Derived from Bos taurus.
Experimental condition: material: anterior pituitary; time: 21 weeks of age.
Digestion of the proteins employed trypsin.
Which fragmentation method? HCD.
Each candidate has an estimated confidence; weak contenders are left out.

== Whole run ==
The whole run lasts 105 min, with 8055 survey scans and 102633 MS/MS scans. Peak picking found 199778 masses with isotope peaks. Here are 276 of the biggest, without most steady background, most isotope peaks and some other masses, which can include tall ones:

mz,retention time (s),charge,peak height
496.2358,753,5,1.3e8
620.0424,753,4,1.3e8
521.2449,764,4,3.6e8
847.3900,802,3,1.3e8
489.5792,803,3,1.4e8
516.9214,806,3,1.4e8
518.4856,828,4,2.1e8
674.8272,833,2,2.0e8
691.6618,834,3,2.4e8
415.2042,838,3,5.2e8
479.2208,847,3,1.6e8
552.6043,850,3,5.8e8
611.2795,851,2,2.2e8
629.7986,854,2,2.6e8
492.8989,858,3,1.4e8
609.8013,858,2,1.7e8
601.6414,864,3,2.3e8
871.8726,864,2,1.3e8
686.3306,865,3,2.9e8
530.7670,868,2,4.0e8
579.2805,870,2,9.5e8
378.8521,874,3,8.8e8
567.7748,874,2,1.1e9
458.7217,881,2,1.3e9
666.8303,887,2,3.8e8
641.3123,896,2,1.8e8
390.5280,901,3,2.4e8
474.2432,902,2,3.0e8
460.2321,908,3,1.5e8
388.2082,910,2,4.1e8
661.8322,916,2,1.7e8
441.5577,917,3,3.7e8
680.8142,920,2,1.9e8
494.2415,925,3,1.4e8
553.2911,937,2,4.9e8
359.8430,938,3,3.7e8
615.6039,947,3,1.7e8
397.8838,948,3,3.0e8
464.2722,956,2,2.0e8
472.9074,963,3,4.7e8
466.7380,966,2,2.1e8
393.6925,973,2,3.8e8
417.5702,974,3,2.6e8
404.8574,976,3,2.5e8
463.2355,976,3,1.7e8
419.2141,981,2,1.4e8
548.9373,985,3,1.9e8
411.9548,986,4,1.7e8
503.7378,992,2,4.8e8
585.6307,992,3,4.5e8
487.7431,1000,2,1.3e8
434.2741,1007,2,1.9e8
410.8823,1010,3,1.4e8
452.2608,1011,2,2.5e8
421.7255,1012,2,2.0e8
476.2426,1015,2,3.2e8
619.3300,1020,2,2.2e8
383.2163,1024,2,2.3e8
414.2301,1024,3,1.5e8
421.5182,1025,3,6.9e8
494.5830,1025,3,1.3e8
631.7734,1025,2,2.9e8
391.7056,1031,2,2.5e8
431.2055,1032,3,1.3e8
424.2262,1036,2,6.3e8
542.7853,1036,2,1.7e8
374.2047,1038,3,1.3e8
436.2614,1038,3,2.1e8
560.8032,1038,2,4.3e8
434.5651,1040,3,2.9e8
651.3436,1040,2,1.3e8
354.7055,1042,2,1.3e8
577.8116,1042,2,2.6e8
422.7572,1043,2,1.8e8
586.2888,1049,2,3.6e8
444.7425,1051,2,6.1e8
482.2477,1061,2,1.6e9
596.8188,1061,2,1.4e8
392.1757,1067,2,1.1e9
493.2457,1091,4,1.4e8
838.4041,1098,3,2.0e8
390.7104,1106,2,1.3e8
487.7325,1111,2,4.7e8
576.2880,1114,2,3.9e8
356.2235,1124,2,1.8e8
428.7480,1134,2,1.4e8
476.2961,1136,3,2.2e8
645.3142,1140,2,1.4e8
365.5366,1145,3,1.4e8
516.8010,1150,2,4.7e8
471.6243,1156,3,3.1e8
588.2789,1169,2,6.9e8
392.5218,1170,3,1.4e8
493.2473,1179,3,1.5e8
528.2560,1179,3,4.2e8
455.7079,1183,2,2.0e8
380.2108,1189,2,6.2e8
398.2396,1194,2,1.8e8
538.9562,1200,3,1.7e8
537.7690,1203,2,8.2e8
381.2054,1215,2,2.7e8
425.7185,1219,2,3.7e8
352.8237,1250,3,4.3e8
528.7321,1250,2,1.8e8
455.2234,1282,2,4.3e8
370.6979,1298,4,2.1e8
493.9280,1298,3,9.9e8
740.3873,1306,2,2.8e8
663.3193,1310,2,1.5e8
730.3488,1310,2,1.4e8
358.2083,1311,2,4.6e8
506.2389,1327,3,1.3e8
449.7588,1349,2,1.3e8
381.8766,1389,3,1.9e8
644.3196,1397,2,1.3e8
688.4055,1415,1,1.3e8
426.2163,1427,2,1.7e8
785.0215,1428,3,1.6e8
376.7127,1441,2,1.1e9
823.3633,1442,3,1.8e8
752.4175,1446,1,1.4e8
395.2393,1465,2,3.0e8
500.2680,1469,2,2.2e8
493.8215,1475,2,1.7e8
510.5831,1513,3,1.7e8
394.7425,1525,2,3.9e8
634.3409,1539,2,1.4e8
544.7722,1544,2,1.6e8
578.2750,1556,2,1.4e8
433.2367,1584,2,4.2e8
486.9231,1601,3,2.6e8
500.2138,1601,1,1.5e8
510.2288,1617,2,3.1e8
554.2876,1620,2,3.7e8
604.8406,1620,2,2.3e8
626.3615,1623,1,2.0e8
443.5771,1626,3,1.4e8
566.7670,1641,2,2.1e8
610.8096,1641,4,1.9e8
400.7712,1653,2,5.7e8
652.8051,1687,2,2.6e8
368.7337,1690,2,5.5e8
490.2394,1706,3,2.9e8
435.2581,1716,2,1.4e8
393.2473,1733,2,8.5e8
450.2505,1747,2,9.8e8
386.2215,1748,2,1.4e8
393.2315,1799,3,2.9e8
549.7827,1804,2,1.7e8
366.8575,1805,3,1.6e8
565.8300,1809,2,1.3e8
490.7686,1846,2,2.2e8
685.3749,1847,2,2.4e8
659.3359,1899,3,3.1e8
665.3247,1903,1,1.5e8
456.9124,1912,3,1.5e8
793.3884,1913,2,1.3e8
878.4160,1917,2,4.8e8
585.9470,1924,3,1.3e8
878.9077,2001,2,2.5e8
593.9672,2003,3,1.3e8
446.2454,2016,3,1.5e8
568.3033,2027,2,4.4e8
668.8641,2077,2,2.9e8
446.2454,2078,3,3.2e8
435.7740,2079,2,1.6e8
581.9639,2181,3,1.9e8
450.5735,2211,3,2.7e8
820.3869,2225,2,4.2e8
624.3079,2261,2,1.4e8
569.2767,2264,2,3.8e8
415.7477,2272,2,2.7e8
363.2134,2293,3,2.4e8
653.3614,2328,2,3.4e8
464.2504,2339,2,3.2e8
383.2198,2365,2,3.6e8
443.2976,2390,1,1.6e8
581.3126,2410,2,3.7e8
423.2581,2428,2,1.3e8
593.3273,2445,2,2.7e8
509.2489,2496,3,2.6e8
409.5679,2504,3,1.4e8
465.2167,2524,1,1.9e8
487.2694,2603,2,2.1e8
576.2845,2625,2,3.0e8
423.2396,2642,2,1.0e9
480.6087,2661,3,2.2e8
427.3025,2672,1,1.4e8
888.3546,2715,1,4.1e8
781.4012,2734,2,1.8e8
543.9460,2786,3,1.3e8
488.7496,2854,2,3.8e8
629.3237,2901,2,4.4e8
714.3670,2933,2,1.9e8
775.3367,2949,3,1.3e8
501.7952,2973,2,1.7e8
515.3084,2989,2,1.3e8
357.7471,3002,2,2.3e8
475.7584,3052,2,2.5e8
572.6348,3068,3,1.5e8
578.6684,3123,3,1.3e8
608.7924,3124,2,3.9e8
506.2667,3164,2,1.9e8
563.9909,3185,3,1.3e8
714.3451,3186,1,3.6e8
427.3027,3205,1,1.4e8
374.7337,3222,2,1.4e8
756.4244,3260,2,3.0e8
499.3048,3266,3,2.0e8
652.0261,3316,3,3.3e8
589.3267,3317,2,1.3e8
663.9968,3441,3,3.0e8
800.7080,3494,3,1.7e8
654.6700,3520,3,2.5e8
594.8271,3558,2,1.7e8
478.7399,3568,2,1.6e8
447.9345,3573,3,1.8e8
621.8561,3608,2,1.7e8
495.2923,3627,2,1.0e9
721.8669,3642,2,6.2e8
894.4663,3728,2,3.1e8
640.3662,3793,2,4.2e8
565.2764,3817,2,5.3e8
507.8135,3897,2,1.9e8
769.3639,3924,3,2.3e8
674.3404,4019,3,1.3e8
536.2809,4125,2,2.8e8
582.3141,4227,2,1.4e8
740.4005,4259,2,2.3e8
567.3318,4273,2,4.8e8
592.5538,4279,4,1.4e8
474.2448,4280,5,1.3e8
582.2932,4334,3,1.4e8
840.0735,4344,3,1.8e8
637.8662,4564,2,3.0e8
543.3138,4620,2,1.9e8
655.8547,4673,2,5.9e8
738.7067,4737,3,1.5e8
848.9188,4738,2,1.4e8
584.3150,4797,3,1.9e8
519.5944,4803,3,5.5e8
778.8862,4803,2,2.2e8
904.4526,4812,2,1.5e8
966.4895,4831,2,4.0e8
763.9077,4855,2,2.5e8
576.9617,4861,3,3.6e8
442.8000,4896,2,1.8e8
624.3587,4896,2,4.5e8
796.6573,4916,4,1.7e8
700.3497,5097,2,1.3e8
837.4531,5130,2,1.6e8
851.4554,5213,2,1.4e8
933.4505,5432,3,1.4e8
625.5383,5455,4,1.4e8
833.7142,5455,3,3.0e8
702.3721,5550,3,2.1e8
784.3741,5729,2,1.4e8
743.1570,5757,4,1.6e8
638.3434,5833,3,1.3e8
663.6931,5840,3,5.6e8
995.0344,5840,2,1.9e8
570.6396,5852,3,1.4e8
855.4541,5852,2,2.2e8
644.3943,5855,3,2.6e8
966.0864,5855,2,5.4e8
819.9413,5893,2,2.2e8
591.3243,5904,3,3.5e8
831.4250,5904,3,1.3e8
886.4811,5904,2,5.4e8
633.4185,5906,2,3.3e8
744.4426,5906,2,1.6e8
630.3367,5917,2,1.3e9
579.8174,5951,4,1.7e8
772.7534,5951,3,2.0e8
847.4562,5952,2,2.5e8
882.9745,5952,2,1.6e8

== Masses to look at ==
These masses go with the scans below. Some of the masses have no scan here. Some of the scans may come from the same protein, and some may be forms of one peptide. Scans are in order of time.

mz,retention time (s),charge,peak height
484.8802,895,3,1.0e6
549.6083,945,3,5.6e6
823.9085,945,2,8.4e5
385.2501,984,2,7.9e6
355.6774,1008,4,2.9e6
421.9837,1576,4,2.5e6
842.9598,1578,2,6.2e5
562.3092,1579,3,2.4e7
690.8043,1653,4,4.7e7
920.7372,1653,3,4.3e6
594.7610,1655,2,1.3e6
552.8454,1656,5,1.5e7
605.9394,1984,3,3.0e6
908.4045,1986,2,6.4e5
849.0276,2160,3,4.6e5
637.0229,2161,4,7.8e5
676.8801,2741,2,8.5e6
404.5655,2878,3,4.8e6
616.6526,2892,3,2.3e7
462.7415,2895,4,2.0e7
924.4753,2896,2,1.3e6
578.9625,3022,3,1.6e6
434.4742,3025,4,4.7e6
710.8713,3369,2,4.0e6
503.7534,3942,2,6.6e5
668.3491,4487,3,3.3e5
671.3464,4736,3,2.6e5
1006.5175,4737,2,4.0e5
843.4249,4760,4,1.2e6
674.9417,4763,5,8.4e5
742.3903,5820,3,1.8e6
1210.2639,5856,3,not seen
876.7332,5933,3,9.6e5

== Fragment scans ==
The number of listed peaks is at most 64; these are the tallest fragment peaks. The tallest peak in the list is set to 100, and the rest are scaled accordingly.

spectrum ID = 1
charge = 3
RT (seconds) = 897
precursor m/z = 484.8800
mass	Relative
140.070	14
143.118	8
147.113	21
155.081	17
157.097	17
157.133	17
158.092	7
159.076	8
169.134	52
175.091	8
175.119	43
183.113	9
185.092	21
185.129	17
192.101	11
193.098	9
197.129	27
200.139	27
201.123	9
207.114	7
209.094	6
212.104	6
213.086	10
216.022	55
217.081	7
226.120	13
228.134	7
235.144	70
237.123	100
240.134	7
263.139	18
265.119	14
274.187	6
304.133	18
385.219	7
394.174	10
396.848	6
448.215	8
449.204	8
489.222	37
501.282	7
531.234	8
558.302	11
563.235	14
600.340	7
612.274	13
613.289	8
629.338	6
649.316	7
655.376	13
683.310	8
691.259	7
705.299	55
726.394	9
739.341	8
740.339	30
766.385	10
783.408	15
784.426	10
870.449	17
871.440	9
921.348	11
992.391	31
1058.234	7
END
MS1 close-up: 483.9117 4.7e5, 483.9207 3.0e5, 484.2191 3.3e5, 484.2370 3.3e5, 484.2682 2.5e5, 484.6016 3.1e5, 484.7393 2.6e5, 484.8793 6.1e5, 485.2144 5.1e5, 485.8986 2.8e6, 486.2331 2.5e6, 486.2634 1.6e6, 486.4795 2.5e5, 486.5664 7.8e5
Interpreted peaks:
  147.113 y1
  237.123 a2
  265.119 b2
  394.174 y3
  531.234 y4
  691.259 y5
  921.348 y7
  992.391 y8
Putative peptide: TYPVATEC(cam)HC(cam)SK
P(correct): 90%
Source protein: Follitropin subunit beta (FSHB, P04837)

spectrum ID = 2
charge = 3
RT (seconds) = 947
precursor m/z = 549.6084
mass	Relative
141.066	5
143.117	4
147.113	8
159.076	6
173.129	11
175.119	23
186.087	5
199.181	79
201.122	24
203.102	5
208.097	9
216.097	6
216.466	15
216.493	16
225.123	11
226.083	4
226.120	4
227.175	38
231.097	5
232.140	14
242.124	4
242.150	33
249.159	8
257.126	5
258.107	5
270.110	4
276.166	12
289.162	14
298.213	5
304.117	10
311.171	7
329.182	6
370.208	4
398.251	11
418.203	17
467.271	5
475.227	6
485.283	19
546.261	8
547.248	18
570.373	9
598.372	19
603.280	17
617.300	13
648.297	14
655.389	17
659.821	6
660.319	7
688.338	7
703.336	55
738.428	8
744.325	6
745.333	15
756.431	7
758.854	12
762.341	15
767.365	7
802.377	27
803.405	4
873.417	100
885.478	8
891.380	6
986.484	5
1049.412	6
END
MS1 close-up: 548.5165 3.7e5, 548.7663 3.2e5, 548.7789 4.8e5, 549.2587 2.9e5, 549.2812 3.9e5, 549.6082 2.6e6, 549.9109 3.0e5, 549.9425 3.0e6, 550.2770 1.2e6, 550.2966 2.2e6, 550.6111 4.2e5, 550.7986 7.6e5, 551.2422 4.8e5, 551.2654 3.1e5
Interpreted peaks:
  175.119 y1
  289.162 y2
  311.171 LQS-H2O internal
  329.182 LQS internal
  370.208 b7-NH3 2+
  398.251 b3
  418.203 y3
  467.271 b4-H2O
  485.283 b4
  547.248 y4
  570.373 a5
  598.372 b5
  648.297 y5
  655.389 b6
  738.428 b7-H2O
  744.325 y6-H2O
  756.431 b7
  762.341 y6
  885.478 b8
  891.380 y7
Putative peptide: RLQSIGTENTEENR
P(correct): 99%
Source protein: Fructose-bisphosphate aldolase (ALDOA, A0ABI0NJ70)
Likely interfering peptide: IIAGGAAAQDGR (2+, m/z 550.30): b2 227.175, y2 232.140, b3 298.213, y4 475.227, y5 546.261, y6 617.300, y7 688.338, y9 802.377, y10 873.417

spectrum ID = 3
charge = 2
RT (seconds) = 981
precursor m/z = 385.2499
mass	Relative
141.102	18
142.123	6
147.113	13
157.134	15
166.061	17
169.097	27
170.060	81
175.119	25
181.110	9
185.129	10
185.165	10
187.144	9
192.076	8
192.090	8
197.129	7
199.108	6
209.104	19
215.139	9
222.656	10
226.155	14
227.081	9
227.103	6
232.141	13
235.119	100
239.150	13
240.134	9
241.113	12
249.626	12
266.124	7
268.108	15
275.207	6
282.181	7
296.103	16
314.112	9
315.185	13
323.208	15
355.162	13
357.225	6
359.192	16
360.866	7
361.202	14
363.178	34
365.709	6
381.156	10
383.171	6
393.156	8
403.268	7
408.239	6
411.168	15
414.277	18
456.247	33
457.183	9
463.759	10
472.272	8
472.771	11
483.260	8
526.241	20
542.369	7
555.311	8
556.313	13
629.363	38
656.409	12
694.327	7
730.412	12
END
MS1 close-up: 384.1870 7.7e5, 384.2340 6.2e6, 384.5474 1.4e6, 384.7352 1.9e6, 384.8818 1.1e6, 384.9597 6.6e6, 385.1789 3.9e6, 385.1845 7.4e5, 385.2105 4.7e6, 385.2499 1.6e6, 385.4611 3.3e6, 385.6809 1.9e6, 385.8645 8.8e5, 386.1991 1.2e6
Interpreted peaks: none made
Putative peptide: unknown

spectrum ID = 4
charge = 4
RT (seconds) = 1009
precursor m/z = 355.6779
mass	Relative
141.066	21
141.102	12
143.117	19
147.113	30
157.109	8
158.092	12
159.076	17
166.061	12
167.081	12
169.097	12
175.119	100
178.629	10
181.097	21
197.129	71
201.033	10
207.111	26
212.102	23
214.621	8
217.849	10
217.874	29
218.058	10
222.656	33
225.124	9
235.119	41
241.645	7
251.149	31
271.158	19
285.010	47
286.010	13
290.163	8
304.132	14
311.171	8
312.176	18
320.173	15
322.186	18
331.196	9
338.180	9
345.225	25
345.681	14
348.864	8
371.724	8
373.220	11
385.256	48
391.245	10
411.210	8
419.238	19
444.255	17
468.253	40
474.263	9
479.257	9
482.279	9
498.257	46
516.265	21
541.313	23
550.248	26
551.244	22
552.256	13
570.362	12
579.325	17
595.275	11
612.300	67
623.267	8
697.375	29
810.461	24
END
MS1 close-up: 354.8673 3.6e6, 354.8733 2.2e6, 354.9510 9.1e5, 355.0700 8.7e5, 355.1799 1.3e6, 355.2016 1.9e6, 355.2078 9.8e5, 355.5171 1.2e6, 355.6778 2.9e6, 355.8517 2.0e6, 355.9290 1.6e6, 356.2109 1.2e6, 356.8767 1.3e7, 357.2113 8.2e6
Interpreted peaks:
  141.066 b2-H2O
  157.109 y1-H2O
  158.092 y1-NH3
  159.076 b2
  175.119 y1
  241.645 y4 2+
  345.225 y3
  348.864 y10 3+
  474.263 y9 2+
  482.279 y4
  697.375 y7
  810.461 y8
Putative peptide: SAGC(cam)PHLSGAHLGR
P(correct): 99%
Source protein: Cystathionine beta-synthase (CBS, A0A3Q1LSY7)

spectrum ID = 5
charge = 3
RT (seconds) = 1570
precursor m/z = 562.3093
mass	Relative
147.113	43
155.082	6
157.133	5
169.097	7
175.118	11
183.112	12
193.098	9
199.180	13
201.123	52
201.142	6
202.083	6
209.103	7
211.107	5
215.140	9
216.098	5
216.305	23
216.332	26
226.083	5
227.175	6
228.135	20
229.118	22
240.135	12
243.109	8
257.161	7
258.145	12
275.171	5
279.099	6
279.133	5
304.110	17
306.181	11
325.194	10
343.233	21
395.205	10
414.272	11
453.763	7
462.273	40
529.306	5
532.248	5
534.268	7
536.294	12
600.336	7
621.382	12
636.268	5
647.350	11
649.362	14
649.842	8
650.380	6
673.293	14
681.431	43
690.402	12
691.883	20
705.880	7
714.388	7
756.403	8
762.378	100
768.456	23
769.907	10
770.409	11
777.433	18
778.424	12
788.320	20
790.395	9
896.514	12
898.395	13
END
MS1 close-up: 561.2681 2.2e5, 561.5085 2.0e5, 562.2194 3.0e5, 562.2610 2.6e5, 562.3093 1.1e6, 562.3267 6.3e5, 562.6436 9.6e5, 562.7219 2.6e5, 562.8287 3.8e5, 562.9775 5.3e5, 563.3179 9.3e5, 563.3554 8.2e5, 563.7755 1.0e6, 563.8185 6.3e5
Interpreted peaks:
  147.113 y1
  201.123 a2
  211.107 b2-H2O
  229.118 b2
  257.161 y2-H2O
  258.145 y2-NH3
  275.171 y2
  453.763 y8-NH3 2+
  462.273 y8 2+
  532.248 YRDP internal
  534.268 VYRD internal
  536.294 PARPN internal
  647.350 b5
  705.880 b12 2+
  762.378 b6
  769.907 b13 2+
  770.409 b13 2+ M+1
Putative peptide: DLVYRDPARPNIQK
P(correct): 90%
Source protein: Follitropin subunit beta (FSHB, P04837)
Likely interfering peptide: LNQSPGLAPVK (2+, m/z 562.33): b2 228.135, y3 343.233, y4 414.272, y7 681.431, y8 768.456, y9 896.514

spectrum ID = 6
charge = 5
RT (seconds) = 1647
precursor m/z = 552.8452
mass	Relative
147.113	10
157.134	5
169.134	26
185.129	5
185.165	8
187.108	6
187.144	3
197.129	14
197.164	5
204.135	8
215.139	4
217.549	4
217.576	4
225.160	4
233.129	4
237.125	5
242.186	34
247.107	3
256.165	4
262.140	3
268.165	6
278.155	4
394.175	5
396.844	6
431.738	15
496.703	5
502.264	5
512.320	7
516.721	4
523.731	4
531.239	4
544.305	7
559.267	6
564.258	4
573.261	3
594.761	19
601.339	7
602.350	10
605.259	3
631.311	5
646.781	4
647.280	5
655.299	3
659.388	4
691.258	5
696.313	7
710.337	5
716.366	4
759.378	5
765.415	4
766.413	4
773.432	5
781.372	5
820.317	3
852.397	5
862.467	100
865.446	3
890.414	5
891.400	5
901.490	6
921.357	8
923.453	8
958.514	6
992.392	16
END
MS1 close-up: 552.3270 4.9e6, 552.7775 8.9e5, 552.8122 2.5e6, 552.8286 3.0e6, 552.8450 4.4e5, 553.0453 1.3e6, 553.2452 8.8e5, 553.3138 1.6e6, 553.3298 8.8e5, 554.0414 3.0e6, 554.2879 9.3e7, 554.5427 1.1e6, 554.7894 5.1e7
Relative to scan 1, this peptide measures about 1307.57 Da heavier. The peaks in common include that scan's y1, y3, y4, y5, y7 and y8.
Interpreted peaks:
  147.113 y1
  169.134 a2
  197.129 b2
  268.165 PVA internal
  394.175 y3
  396.844 y10 3+
  496.703 y8 2+
  516.721 b10 2+
  531.239 y4
  564.258 b11-H2O 2+
  573.261 b11 2+
  594.761 y10 2+
  691.258 y5
  696.313 b13-H2O 2+
  820.317 y6
  921.357 y7
  992.392 y8
Putative peptide: VPGC(cam)AHHADSLYTYPVATEC(cam)HC(cam)SK
P(correct): 90%
Source protein: Follitropin subunit beta (FSHB, P04837)

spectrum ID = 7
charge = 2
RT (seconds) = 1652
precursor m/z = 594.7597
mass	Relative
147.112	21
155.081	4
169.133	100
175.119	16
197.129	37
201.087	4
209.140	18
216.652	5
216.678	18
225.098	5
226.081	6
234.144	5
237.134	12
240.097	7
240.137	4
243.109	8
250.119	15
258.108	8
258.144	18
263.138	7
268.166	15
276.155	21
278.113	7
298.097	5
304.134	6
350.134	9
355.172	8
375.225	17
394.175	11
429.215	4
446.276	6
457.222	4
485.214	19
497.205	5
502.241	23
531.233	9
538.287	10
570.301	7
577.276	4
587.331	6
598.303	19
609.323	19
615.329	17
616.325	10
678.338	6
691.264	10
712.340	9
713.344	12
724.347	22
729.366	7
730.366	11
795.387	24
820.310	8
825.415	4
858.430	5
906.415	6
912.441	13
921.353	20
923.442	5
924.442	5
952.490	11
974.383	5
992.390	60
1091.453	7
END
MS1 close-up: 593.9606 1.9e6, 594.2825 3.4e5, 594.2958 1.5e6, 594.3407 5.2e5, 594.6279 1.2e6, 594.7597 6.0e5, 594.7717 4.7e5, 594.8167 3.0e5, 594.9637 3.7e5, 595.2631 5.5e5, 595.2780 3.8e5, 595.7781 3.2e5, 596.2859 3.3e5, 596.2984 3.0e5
Against scan 1, this peptide measures about 264.11 Da lighter. Recurring here: scan 1's y1, y3, y4, y5, y7 and y8.
Interpreted peaks:
  147.112 y1
  169.133 a2
  197.129 b2
  234.144 y2
  268.166 b3
  394.175 y3
  531.233 y4
  691.264 y5
  820.310 y6
  921.353 y7
  974.383 y8-H2O
  992.390 y8
  1091.453 y9
Putative peptide: PVATEC(cam)HC(cam)SK
P(correct): 99%
Source protein: Follitropin subunit beta (FSHB, P04837)

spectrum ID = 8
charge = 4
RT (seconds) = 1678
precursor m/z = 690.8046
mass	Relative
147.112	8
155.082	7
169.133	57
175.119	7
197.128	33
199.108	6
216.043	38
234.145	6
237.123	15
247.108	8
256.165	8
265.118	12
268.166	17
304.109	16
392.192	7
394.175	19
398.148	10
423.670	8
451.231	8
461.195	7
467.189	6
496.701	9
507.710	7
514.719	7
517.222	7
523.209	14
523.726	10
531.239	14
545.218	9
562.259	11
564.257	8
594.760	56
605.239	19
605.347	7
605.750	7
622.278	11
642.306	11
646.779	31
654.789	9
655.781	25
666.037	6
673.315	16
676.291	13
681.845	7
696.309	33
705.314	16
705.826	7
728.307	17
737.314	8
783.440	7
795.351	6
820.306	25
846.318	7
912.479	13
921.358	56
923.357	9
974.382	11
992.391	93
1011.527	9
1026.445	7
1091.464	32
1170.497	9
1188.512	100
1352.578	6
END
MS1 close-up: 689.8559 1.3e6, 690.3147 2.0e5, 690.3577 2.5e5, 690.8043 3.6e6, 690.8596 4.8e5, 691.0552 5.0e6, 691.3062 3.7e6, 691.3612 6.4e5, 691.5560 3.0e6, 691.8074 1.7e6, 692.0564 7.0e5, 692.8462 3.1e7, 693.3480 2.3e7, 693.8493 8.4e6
Same neutral mass as scan 6, in a different charge state. Recurring here: scan 6's y1, y3, y4, y6, y7, y8, y8 2+ and y10 2+.
Interpreted peaks:
  147.112 y1
  155.082 PG internal
  169.133 a2
  197.128 b2
  234.145 y2
  237.123 YT-CO internal
  247.108 YT-H2O internal
  265.118 YT internal
  268.166 PVA internal
  394.175 y3
  496.701 y8 2+
  507.710 b10-H2O 2+
  523.209 PGC(cam)AH internal
  531.239 y4
  564.257 b11-H2O 2+
  594.760 y10 2+
  622.278 b6
  654.789 b12 2+
  666.037 y23 4+
  676.291 y11 2+
  696.309 b13-H2O 2+
  705.314 b13 2+
  820.306 y6
  921.358 y7
  974.382 y8-H2O
  992.391 y8
  1091.464 y9
  1170.497 y10-H2O
  1188.512 y10
Putative peptide: VPGC(cam)AHHADSLYTYPVATEC(cam)HC(cam)SK
P(correct): 99%
Source protein: Follitropin subunit beta (FSHB, P04837)

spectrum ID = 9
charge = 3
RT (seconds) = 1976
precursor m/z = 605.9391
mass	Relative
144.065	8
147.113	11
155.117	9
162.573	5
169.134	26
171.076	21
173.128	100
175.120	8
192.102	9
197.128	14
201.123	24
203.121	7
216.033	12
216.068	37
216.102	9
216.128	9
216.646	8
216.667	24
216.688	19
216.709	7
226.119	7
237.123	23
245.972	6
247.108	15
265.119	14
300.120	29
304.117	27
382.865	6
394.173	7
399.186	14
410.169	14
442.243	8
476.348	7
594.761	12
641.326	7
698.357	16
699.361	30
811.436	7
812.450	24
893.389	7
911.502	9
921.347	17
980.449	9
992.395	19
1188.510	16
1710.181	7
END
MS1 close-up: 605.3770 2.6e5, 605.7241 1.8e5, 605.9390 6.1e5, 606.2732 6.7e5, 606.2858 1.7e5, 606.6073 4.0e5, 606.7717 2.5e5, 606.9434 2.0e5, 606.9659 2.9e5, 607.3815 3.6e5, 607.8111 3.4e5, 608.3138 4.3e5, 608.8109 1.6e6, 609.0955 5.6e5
Compared with scan 1, this peptide measures about 363.18 Da heavier. Recurring here: scan 1's y1, y3, y7 and y8.
Interpreted peaks:
  147.113 y1
  173.128 a2
  201.123 b2
  394.173 y3
  594.761 y10 2+
  921.347 y7
  992.395 y8
  1188.510 y10
Putative peptide: SLYTYPVATEC(cam)HC(cam)SK
P(correct): 90%
Source protein: Follitropin subunit beta (FSHB, P04837)

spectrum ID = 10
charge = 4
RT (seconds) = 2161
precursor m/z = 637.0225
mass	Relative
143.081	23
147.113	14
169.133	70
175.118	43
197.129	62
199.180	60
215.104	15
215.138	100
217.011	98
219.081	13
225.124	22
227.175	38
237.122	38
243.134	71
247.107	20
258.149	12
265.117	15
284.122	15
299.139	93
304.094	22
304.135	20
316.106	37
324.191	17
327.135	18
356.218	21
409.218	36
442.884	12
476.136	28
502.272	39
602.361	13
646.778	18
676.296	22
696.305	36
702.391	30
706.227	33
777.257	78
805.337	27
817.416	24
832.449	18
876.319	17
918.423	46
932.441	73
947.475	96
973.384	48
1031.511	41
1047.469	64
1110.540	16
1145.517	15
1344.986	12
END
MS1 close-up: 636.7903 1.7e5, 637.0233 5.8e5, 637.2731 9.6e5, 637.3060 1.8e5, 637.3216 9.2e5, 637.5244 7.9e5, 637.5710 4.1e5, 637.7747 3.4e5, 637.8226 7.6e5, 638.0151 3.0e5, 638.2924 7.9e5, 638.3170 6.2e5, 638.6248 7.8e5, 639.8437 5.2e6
Compared with scan 8, the neutral mass is about 215.13 Da lighter. Shared peaks include scan 8's b2. Shifted by that mass: scan 8's y4 to 316.106 (y2 here), y7 to 706.227 (y5 here), y8 to 777.257 (y6 here), y9 to 876.319 (y7 here), y10 to 973.384 (y8 here).
Interpreted peaks:
  169.133 a2
  197.129 b2
  316.106 y2
  476.136 y3
  696.305 b13-H2O 2+
  706.227 y5
  777.257 y6
  876.319 y7
  973.384 y8
  1145.517 b11
Putative peptide: VPGC(cam)AHHADSLYTYPVATEC(cam)HC(cam)
P(correct): 90%
Source protein: Follitropin subunit beta (FSHB, P04837)

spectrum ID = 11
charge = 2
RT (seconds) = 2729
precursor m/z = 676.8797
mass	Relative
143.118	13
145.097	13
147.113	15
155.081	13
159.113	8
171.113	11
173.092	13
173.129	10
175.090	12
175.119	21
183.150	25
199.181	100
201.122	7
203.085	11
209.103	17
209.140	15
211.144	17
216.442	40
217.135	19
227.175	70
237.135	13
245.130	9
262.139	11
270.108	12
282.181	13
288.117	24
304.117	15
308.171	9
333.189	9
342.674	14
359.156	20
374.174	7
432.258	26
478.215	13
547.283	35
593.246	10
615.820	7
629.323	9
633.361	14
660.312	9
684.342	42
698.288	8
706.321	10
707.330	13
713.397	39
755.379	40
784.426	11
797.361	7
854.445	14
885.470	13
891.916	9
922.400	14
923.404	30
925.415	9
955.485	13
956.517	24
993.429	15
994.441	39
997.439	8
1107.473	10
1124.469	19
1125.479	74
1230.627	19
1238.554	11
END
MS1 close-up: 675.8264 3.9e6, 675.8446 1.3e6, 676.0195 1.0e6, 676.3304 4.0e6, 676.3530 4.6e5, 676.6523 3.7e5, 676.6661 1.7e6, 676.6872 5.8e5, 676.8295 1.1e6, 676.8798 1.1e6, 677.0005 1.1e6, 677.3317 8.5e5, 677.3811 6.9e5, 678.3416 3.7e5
Interpreted peaks:
  159.113 a2
  175.119 y1
  633.361 y12 2+
  713.397 y6
  784.426 y7
  885.470 y8
  956.517 y9
Putative peptide: SVPLATAPLAEQR
P(correct): 90%
Source protein: Coatomer subunit gamma-1 (COPG1, P53620)
Likely interfering peptide: ILMATDLDSEDK (2+, m/z 675.83): y1 147.113, b2 227.175, y2 262.139, y4 478.215, y6 706.321, y8 922.400, y9 993.429, y10 1124.469

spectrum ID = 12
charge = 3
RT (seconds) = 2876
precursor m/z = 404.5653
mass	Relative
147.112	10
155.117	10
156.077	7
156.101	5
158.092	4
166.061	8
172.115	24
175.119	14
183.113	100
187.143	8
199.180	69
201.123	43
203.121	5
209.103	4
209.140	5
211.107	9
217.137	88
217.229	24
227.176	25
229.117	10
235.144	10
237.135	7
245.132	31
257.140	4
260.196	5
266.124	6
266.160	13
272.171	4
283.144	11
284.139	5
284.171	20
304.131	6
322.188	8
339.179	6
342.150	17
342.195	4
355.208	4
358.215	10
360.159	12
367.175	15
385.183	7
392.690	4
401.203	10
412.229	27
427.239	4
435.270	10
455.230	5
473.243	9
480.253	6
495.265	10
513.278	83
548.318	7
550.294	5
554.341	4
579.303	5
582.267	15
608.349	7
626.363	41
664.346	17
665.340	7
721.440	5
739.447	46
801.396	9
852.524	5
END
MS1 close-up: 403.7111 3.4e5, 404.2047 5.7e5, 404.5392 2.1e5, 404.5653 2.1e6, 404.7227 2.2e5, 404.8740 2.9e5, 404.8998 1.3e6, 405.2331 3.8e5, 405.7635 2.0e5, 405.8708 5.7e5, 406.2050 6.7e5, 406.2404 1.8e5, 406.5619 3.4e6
Interpreted peaks:
  147.112 y1
  201.123 a2
  211.107 b2-H2O
  229.117 b2
  257.140 y5 2+
  266.124 GAH internal
  266.160 y2-H2O
  284.171 y2
  342.150 b3-H2O
  355.208 y3
  358.215 MIL internal
  360.159 b3
  412.229 y4
  455.230 b4-H2O
  473.243 b4
  495.265 y5-H2O
  513.278 y5
  608.349 y6-H2O
  626.363 y6
  721.440 y7-H2O
  739.447 y7
  852.524 y8
Putative peptide: EVMILITGAHK
P(correct): 99%
Source protein: Glucosamine-6-phosphate deaminase 1 (GNPDA1, A4FV08) (or a close relative)

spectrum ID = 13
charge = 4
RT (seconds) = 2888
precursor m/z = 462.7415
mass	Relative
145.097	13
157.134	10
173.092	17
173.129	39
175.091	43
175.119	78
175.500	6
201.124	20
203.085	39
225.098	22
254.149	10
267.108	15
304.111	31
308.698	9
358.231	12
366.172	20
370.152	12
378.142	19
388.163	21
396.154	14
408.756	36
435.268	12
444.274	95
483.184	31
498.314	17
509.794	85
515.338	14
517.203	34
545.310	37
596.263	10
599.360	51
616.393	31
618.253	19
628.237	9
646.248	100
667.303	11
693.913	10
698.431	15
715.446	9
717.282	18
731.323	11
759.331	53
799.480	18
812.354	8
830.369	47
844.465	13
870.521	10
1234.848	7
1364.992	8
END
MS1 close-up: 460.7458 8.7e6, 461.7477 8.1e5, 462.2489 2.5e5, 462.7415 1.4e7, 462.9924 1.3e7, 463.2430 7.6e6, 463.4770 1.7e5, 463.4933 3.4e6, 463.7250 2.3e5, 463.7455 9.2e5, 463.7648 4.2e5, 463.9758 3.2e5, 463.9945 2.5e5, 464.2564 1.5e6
Interpreted peaks:
  145.097 AT-CO internal
  173.092 AT internal
  173.129 TV-CO internal
  175.091 AM-CO internal
  175.119 y1
  201.124 TV internal
  203.085 AM internal
  225.098 SH internal
  267.108 HE internal
  308.698 y5 2+
  358.231 y6 2+
  370.152 b3-H2O
  378.142 HEE-H2O internal
  388.163 b3
  396.154 HEE internal
  408.756 y7 2+
  435.268 y8-H2O 2+
  444.274 y8 2+
  483.184 SHEE internal
  498.314 y4-NH3
  509.794 y9 2+
  515.338 y4
  517.203 b4
  545.310 y10 2+
  599.360 y5-NH3
  616.393 y5
  618.253 a5
  628.237 b5-H2O
  646.248 b5
  667.303 b12 2+
  698.431 y6-NH3
  715.446 y6
  759.331 b6
  799.480 y7-NH3
  812.354 b7-H2O
  830.369 b7
  870.521 y8-NH3
Putative peptide: YSHEEIAMATVTALRR
P(correct): 99%
Source protein: Fructose-bisphosphate aldolase (ALDOA, A0ABI0NJ70)

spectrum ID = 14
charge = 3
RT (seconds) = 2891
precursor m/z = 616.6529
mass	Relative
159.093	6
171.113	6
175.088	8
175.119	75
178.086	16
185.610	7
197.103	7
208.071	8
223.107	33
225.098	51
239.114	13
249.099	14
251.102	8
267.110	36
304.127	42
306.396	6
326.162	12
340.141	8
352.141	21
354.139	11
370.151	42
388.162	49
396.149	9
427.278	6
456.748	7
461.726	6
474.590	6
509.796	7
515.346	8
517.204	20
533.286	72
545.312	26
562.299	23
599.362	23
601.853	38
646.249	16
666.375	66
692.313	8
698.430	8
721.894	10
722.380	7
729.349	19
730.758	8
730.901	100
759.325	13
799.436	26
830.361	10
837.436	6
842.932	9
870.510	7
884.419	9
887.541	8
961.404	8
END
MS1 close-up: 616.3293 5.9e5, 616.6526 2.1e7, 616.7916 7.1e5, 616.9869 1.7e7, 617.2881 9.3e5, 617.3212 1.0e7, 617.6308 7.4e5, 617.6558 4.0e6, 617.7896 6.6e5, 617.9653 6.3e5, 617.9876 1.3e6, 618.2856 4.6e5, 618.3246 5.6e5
The same neutral mass as scan 13, in a different charge state and at about the same time. The peaks in common include that scan's b4, b5, b6, b7, y1, y4, y9 2+ and y10 2+.
Interpreted peaks:
  175.119 y1
  197.103 SH-CO internal
  223.107 a2
  225.098 SH internal
  239.114 HE-CO internal
  249.099 HE-H2O internal
  251.102 b2
  267.110 HE internal
  354.139 SHE internal
  370.151 b3-H2O
  388.162 b3
  396.149 HEE internal
  427.278 y3-NH3
  509.796 y9 2+
  515.346 y4
  517.204 b4
  533.286 y14 3+
  545.312 y10 2+
  562.299 y15 3+
  599.362 y5-NH3
  601.853 y11 2+
  646.249 b5
  666.375 y12 2+
  698.430 y6-NH3
  721.894 y13-H2O 2+
  722.380 y13-NH3 2+
  730.901 y13 2+
  759.325 b6
  799.436 y14 2+
  830.361 b7
  842.932 y15 2+
  870.510 y8-NH3
  887.541 y8
  961.404 b8
Putative peptide: YSHEEIAMATVTALRR
P(correct): 99%
Source protein: Fructose-bisphosphate aldolase (ALDOA, A0ABI0NJ70)

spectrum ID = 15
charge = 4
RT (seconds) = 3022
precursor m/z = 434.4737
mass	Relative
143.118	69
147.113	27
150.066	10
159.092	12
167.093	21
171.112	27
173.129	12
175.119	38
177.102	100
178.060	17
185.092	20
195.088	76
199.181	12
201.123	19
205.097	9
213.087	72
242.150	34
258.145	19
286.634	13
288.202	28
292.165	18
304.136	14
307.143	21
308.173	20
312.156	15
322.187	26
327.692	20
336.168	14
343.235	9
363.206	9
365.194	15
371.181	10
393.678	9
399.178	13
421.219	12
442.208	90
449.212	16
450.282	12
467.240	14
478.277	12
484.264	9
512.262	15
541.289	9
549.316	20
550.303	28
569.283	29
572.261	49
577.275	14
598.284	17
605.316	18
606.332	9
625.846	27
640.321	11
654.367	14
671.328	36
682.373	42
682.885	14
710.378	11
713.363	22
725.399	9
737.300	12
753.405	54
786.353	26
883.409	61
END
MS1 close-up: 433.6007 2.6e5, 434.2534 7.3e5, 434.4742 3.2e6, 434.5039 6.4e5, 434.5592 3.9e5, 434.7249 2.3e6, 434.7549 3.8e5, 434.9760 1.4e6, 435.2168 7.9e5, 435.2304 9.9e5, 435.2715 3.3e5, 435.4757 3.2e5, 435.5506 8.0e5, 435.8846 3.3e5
Interpreted peaks:
  147.113 y1
  177.102 a2
  205.097 b2
  242.150 GIA internal
  286.634 y5 2+
  307.143 y2
  308.173 GHI internal
  312.156 VPD internal
  336.168 y6 2+
  365.194 GHIG internal
  371.181 a4
  393.678 y7 2+
  399.178 b4
  442.208 y8 2+
  449.212 PDVH internal
  484.264 a5
  512.262 b5
  541.289 a6
  569.283 b6
  572.261 y5
  577.275 PDVHGA internal
  654.367 a7
  671.328 y6
  682.373 b7
  753.405 b8
  786.353 y7
  883.409 y8
Putative peptide: GFGHIGIAVPDVHGAC(cam)K
P(correct): 99%
Source protein: Lactoylglutathione lyase (GLO1, A4FUZ1)

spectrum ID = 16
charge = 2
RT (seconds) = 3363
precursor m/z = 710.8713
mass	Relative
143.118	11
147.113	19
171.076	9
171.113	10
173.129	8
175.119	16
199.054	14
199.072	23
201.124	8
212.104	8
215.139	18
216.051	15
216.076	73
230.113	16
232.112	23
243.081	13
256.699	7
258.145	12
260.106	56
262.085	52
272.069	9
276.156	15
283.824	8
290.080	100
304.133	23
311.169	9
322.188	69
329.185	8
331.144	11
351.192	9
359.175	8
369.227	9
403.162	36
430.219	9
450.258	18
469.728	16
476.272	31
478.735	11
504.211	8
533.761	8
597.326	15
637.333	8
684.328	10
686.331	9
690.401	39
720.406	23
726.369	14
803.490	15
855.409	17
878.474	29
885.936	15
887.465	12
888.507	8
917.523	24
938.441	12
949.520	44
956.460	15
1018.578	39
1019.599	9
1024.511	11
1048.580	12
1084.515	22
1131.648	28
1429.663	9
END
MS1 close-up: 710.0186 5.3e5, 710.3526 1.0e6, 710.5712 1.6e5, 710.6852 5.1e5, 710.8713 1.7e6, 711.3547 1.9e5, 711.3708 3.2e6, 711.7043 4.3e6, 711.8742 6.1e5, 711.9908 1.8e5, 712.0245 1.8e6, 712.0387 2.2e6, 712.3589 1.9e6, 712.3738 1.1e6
Interpreted peaks:
  147.113 y1
  258.145 y2-H2O
  262.085 a2
  272.069 b2-H2O
  276.156 y2
  290.080 b2
  403.162 b3
  450.258 y8-H2O 2+
  476.272 y4
  504.211 b4
  690.401 y6
  803.490 y7
  917.523 y8
  1018.578 y9
  1131.648 y10
Putative peptide: C(cam)ELTNITITVEK
P(correct): 99%
Source protein: Follitropin subunit beta (FSHB, P04837)

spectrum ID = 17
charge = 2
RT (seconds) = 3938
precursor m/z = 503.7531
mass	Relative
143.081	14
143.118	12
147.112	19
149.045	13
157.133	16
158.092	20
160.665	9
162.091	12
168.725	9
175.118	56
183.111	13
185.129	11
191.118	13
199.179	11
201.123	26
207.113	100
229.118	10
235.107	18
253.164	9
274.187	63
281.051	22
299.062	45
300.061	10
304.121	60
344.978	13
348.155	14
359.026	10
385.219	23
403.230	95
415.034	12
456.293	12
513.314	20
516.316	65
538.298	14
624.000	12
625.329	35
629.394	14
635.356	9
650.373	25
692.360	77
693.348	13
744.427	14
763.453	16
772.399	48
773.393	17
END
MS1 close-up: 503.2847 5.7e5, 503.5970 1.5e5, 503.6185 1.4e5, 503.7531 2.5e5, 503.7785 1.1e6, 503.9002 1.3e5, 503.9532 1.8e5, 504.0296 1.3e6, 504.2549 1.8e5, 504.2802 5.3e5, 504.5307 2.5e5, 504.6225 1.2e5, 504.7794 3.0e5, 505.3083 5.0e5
Interpreted peaks:
  158.092 y1-NH3
  175.118 y1
  207.113 a2
  235.107 b2
  538.298 y4
  625.329 y5
  772.399 y6
Putative peptide: SFFSSYLR
P(correct): 98%
Source protein: Sulfhydryl oxidase (QSOX2, E1BBS6)
Likely interfering peptide: LREWTRPESLDLLEVR (4+, m/z 503.78): y2 274.187, y3 403.230, y4 516.316, y5 629.394, y6 744.427

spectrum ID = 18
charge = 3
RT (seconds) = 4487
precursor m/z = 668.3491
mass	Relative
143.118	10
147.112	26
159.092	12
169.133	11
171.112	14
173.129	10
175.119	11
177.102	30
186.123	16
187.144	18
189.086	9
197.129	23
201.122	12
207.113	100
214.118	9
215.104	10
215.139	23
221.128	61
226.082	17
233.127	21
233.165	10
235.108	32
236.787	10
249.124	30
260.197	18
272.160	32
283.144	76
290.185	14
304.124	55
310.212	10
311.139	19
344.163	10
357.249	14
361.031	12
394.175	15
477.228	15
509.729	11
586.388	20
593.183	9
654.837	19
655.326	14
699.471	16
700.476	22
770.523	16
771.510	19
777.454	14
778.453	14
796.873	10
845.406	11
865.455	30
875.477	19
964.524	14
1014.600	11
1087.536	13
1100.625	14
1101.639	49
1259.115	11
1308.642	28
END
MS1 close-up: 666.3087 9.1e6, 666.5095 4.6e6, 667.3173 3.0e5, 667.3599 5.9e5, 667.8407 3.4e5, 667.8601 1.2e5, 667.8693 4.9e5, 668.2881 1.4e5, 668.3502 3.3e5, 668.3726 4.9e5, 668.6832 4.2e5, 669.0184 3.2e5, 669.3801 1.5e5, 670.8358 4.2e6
Interpreted peaks:
  147.112 y1
  272.160 TLG internal
  283.144 a2
  311.139 b2
  394.175 b3-H2O
  654.837 y12 2+
  655.326 y5
  865.455 y7
  875.477 b8-H2O
  1308.642 y12
Putative peptide: YFTLGLPTGSTPLGC(cam)YKK
P(correct): 70%
Other candidates: something else (30%)
Source protein: Glucosamine-6-phosphate deaminase 1 (GNPDA1, A4FV08) (or a close relative), if the peptide is right

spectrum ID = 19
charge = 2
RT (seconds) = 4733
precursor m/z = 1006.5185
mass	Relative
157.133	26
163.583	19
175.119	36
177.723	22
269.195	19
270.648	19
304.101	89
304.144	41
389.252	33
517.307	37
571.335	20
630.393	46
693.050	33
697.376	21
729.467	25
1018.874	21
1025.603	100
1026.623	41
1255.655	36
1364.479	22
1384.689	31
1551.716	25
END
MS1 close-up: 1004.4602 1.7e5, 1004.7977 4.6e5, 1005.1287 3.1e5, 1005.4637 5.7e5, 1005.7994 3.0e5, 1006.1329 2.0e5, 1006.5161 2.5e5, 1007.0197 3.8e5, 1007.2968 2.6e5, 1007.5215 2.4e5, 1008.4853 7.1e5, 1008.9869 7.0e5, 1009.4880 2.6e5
Interpreted peaks:
  157.133 a2
  175.119 y1
  389.252 y3
  517.307 y4
  630.393 y5
  729.467 y6
  1025.603 y9
  1255.655 y11
  1384.689 y12
Putative peptide: ALDGTGLEDDPQAVLQTIR
P(correct): 90%
Source protein: Sulfhydryl oxidase (QSOX2, E1BBS6)

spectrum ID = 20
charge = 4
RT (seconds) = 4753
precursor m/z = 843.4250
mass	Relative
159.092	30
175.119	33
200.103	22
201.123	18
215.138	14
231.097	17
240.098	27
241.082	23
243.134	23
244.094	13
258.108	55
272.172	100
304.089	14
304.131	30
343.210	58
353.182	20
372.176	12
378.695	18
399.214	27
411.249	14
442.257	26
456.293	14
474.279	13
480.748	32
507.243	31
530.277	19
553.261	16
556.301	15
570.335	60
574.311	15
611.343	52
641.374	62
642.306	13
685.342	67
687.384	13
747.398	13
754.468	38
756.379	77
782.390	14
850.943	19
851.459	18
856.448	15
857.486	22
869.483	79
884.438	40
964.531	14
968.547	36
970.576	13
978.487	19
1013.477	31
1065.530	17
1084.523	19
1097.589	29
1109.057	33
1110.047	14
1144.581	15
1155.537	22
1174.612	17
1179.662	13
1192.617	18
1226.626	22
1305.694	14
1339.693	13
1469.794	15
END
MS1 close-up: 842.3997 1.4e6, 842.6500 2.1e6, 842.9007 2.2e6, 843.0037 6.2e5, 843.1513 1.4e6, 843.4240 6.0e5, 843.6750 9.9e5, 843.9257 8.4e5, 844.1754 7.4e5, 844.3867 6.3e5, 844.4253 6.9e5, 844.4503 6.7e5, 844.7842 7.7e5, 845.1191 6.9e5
Interpreted peaks:
  159.092 imm W
  175.119 y1
  378.695 b6 2+
  411.249 y3
  442.257 b3
  507.243 b8 2+
  556.301 b4
  574.311 y4
  685.342 b5
  687.384 y5
  756.379 b6
  856.448 a7
  857.486 y7
  884.438 b7
  970.576 y8
  1013.477 b8
  1084.523 b9
  1155.537 b10
  1469.794 y12
Putative peptide: RWVNEAQEAASSDNIMVQYHALGLLYHVR
P(correct): 99%
Source protein: Coatomer subunit gamma-1 (COPG1, P53620)

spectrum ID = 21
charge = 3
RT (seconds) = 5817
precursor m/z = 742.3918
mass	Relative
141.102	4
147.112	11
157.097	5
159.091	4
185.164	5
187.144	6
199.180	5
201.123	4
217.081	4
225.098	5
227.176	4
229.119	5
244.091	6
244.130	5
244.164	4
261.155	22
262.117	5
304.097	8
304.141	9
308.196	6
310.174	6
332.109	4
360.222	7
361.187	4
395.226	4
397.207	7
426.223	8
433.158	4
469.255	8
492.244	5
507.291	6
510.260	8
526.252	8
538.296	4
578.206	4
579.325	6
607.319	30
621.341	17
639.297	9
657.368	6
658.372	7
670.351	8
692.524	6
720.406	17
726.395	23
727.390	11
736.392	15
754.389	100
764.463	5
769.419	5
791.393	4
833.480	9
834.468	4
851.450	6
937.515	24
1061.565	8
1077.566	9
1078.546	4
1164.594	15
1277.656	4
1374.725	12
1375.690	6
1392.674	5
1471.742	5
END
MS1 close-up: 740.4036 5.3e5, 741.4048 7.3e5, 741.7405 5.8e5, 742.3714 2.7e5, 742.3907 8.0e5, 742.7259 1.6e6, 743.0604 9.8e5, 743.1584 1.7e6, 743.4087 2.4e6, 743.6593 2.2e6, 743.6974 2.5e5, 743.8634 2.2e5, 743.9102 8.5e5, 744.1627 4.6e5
Interpreted peaks:
  147.112 y1
  201.123 SL internal
  244.130 y2-NH3
  261.155 y2
  262.117 NF internal
  308.196 PPL internal
  332.109 SDE internal
  360.222 y3
  361.187 VNF internal
  395.226 PPLS internal
  426.223 b7 2+
  507.291 y4
  579.325 a5
  607.319 b5
  621.341 y5
  639.297 PPLSDE internal
  720.406 y6
  726.395 a6
  727.390 y13-H2O 2+
  736.392 y13 2+
  754.389 b6
  833.480 y7
  851.450 b7
  1061.565 b9
  1077.566 y9
  1164.594 y10
  1277.656 y11
  1374.725 y12
  1392.674 b12
Putative peptide: RSSLYFPPLSDELVNFVNK
P(correct): 99%
Source protein: Cathepsin B (CTSB, P07688)

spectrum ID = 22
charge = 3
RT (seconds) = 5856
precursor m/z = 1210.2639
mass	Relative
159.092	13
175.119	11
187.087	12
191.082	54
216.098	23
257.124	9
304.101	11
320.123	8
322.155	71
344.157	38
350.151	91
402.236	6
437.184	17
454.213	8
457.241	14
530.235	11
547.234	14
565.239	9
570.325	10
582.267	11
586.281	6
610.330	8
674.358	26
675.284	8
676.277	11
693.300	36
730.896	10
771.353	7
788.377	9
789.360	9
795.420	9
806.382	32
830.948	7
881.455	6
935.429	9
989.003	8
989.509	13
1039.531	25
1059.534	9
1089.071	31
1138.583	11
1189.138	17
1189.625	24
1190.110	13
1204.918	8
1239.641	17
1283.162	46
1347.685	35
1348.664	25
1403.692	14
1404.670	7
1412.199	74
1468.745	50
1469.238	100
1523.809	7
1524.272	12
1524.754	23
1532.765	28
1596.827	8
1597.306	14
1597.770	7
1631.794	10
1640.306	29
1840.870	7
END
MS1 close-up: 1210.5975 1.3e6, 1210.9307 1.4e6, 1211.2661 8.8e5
Interpreted peaks:
  159.092 imm W
  175.119 y1
  216.098 SQ internal
  257.124 QQ internal
  322.155 a2
  344.157 SQQ internal
  350.151 b2
  437.184 b3
  457.241 SQQI internal
  530.235 WSQQ internal
  547.234 b4-H2O
  565.239 b4
  610.330 y10 2+
  674.358 y12 2+
  675.284 b5-H2O
  676.277 b5-NH3
  693.300 b5
  730.896 y13 2+
  788.377 b6-H2O
  789.360 b6-NH3
  795.420 y14 2+
  806.382 b6
  830.948 y15 2+
  881.455 y16 2+
  935.429 b7
  989.003 y18 2+
  989.509 y18 2+ M+1
  1039.531 y19 2+
  1089.071 y20 2+
  1138.583 y21 2+
  1189.138 y22 2+
  1239.641 y23 2+
  1283.162 y24 2+
  1347.685 y12
  1403.692 y26-NH3 2+
  1412.199 y26 2+
  1468.745 y27 2+
  1469.238 y27 2+ M+1
  1524.272 y28-NH3 2+
  1532.765 y28 2+
  1596.827 y29 2+
  1631.794 y30-NH3 2+
  1640.306 y30 2+
Putative peptide: YWSQQIEESTTVVTSQTAEIGAAEMTLTELRR
P(correct): 99%
Source protein: KRT18 protein (KRT18, A6H7D3)

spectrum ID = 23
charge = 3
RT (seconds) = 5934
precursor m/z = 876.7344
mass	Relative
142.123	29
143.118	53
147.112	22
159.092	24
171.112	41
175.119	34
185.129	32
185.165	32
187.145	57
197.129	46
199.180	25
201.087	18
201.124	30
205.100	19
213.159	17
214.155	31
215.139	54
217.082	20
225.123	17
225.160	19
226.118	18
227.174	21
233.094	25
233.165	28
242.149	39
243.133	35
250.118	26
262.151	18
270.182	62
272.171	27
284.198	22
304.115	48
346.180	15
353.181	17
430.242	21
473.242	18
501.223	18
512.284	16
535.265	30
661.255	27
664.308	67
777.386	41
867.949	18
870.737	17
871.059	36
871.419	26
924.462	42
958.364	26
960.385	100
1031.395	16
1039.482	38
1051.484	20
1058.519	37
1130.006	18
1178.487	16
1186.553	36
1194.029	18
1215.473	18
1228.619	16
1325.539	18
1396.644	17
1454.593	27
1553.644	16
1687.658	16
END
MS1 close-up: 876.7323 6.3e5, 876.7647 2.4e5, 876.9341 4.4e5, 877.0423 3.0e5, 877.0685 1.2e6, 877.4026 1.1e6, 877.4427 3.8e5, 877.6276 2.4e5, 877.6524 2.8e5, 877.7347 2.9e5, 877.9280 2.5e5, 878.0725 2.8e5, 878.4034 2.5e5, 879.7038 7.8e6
Interpreted peaks:
  175.119 y1
  214.155 a2
  225.123 b2-NH3
  242.149 b2
  353.181 b3-H2O
  473.242 PLFD internal
  535.265 y4
  664.308 y5
  777.386 y6
  870.737 p-H2O 3+
  871.059 p-NH3 3+
  924.462 y7
  1039.482 y8
  1186.553 y9
  1194.029 y20 2+
  1215.473 b11-NH3
Putative peptide: QLEDEDGSRDSPLFDFIESC(cam)LR
P(correct): 90%
Source protein: Coatomer subunit gamma-1 (COPG1, P53620)

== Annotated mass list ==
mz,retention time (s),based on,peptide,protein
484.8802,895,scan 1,TYPVATEC(cam)HC(cam)SK,FSHB
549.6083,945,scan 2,RLQSIGTENTEENR,ALDOA
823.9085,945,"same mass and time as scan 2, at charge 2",RLQSIGTENTEENR,ALDOA
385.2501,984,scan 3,unknown,-
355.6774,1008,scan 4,SAGC(cam)PHLSGAHLGR,CBS
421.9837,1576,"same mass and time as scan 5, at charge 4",DLVYRDPARPNIQK,FSHB
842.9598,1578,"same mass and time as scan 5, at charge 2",DLVYRDPARPNIQK,FSHB
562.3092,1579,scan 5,DLVYRDPARPNIQK,FSHB
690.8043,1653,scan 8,VPGC(cam)AHHADSLYTYPVATEC(cam)HC(cam)SK,FSHB
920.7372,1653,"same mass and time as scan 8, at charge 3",VPGC(cam)AHHADSLYTYPVATEC(cam)HC(cam)SK,FSHB
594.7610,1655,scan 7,PVATEC(cam)HC(cam)SK,FSHB
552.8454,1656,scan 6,VPGC(cam)AHHADSLYTYPVATEC(cam)HC(cam)SK,FSHB
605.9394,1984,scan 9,SLYTYPVATEC(cam)HC(cam)SK,FSHB
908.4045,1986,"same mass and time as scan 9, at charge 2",SLYTYPVATEC(cam)HC(cam)SK,FSHB
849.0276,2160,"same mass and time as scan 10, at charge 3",VPGC(cam)AHHADSLYTYPVATEC(cam)HC(cam),FSHB
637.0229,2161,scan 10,VPGC(cam)AHHADSLYTYPVATEC(cam)HC(cam),FSHB
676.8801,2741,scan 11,SVPLATAPLAEQR,COPG1
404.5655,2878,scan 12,EVMILITGAHK,GNPDA1 (or a close relative)
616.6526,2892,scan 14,YSHEEIAMATVTALRR,ALDOA
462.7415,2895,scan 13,YSHEEIAMATVTALRR,ALDOA
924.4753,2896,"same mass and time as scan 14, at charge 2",YSHEEIAMATVTALRR,ALDOA
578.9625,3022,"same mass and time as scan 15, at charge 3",GFGHIGIAVPDVHGAC(cam)K,GLO1
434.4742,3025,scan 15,GFGHIGIAVPDVHGAC(cam)K,GLO1
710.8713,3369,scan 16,C(cam)ELTNITITVEK,FSHB
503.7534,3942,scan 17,SFFSSYLR,QSOX2
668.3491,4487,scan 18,YFTLGLPTGSTPLGC(cam)YKK (uncertain),"GNPDA1 (or a close relative), if the peptide is right"
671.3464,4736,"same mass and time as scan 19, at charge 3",ALDGTGLEDDPQAVLQTIR,QSOX2
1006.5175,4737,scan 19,ALDGTGLEDDPQAVLQTIR,QSOX2
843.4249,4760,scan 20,RWVNEAQEAASSDNIMVQYHALGLLYHVR,COPG1
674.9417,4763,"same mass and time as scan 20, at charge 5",RWVNEAQEAASSDNIMVQYHALGLLYHVR,COPG1
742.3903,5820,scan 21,RSSLYFPPLSDELVNFVNK,CTSB
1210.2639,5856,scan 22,YWSQQIEESTTVVTSQTAEIGAAEMTLTELRR,KRT18
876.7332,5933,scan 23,QLEDEDGSRDSPLFDFIESC(cam)LR,COPG1

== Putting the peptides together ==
- Scans 1, 5, 6, 7, 8, 9, 10 and 16: 7 peptides of Follitropin subunit beta (FSHB, P04837). These scans cover residues 21-32, 54-67 and 81-104 of its 129 residues.
- Scans 2, 13 and 14: 2 peptides of Fructose-bisphosphate aldolase (ALDOA, A0ABI0NJ70). These scans cover residues 124-137 and 325-340 of its 445 residues.
- Scans 11, 20 and 23: 3 peptides of Coatomer subunit gamma-1 (COPG1, P53620). These scans cover residues 176-204, 239-260 and 578-590 of its 874 residues.
- Scans 17 and 19: 2 peptides of Sulfhydryl oxidase (QSOX2, E1BBS6). These scans cover residues 403-410 and 572-590 of its 820 residues.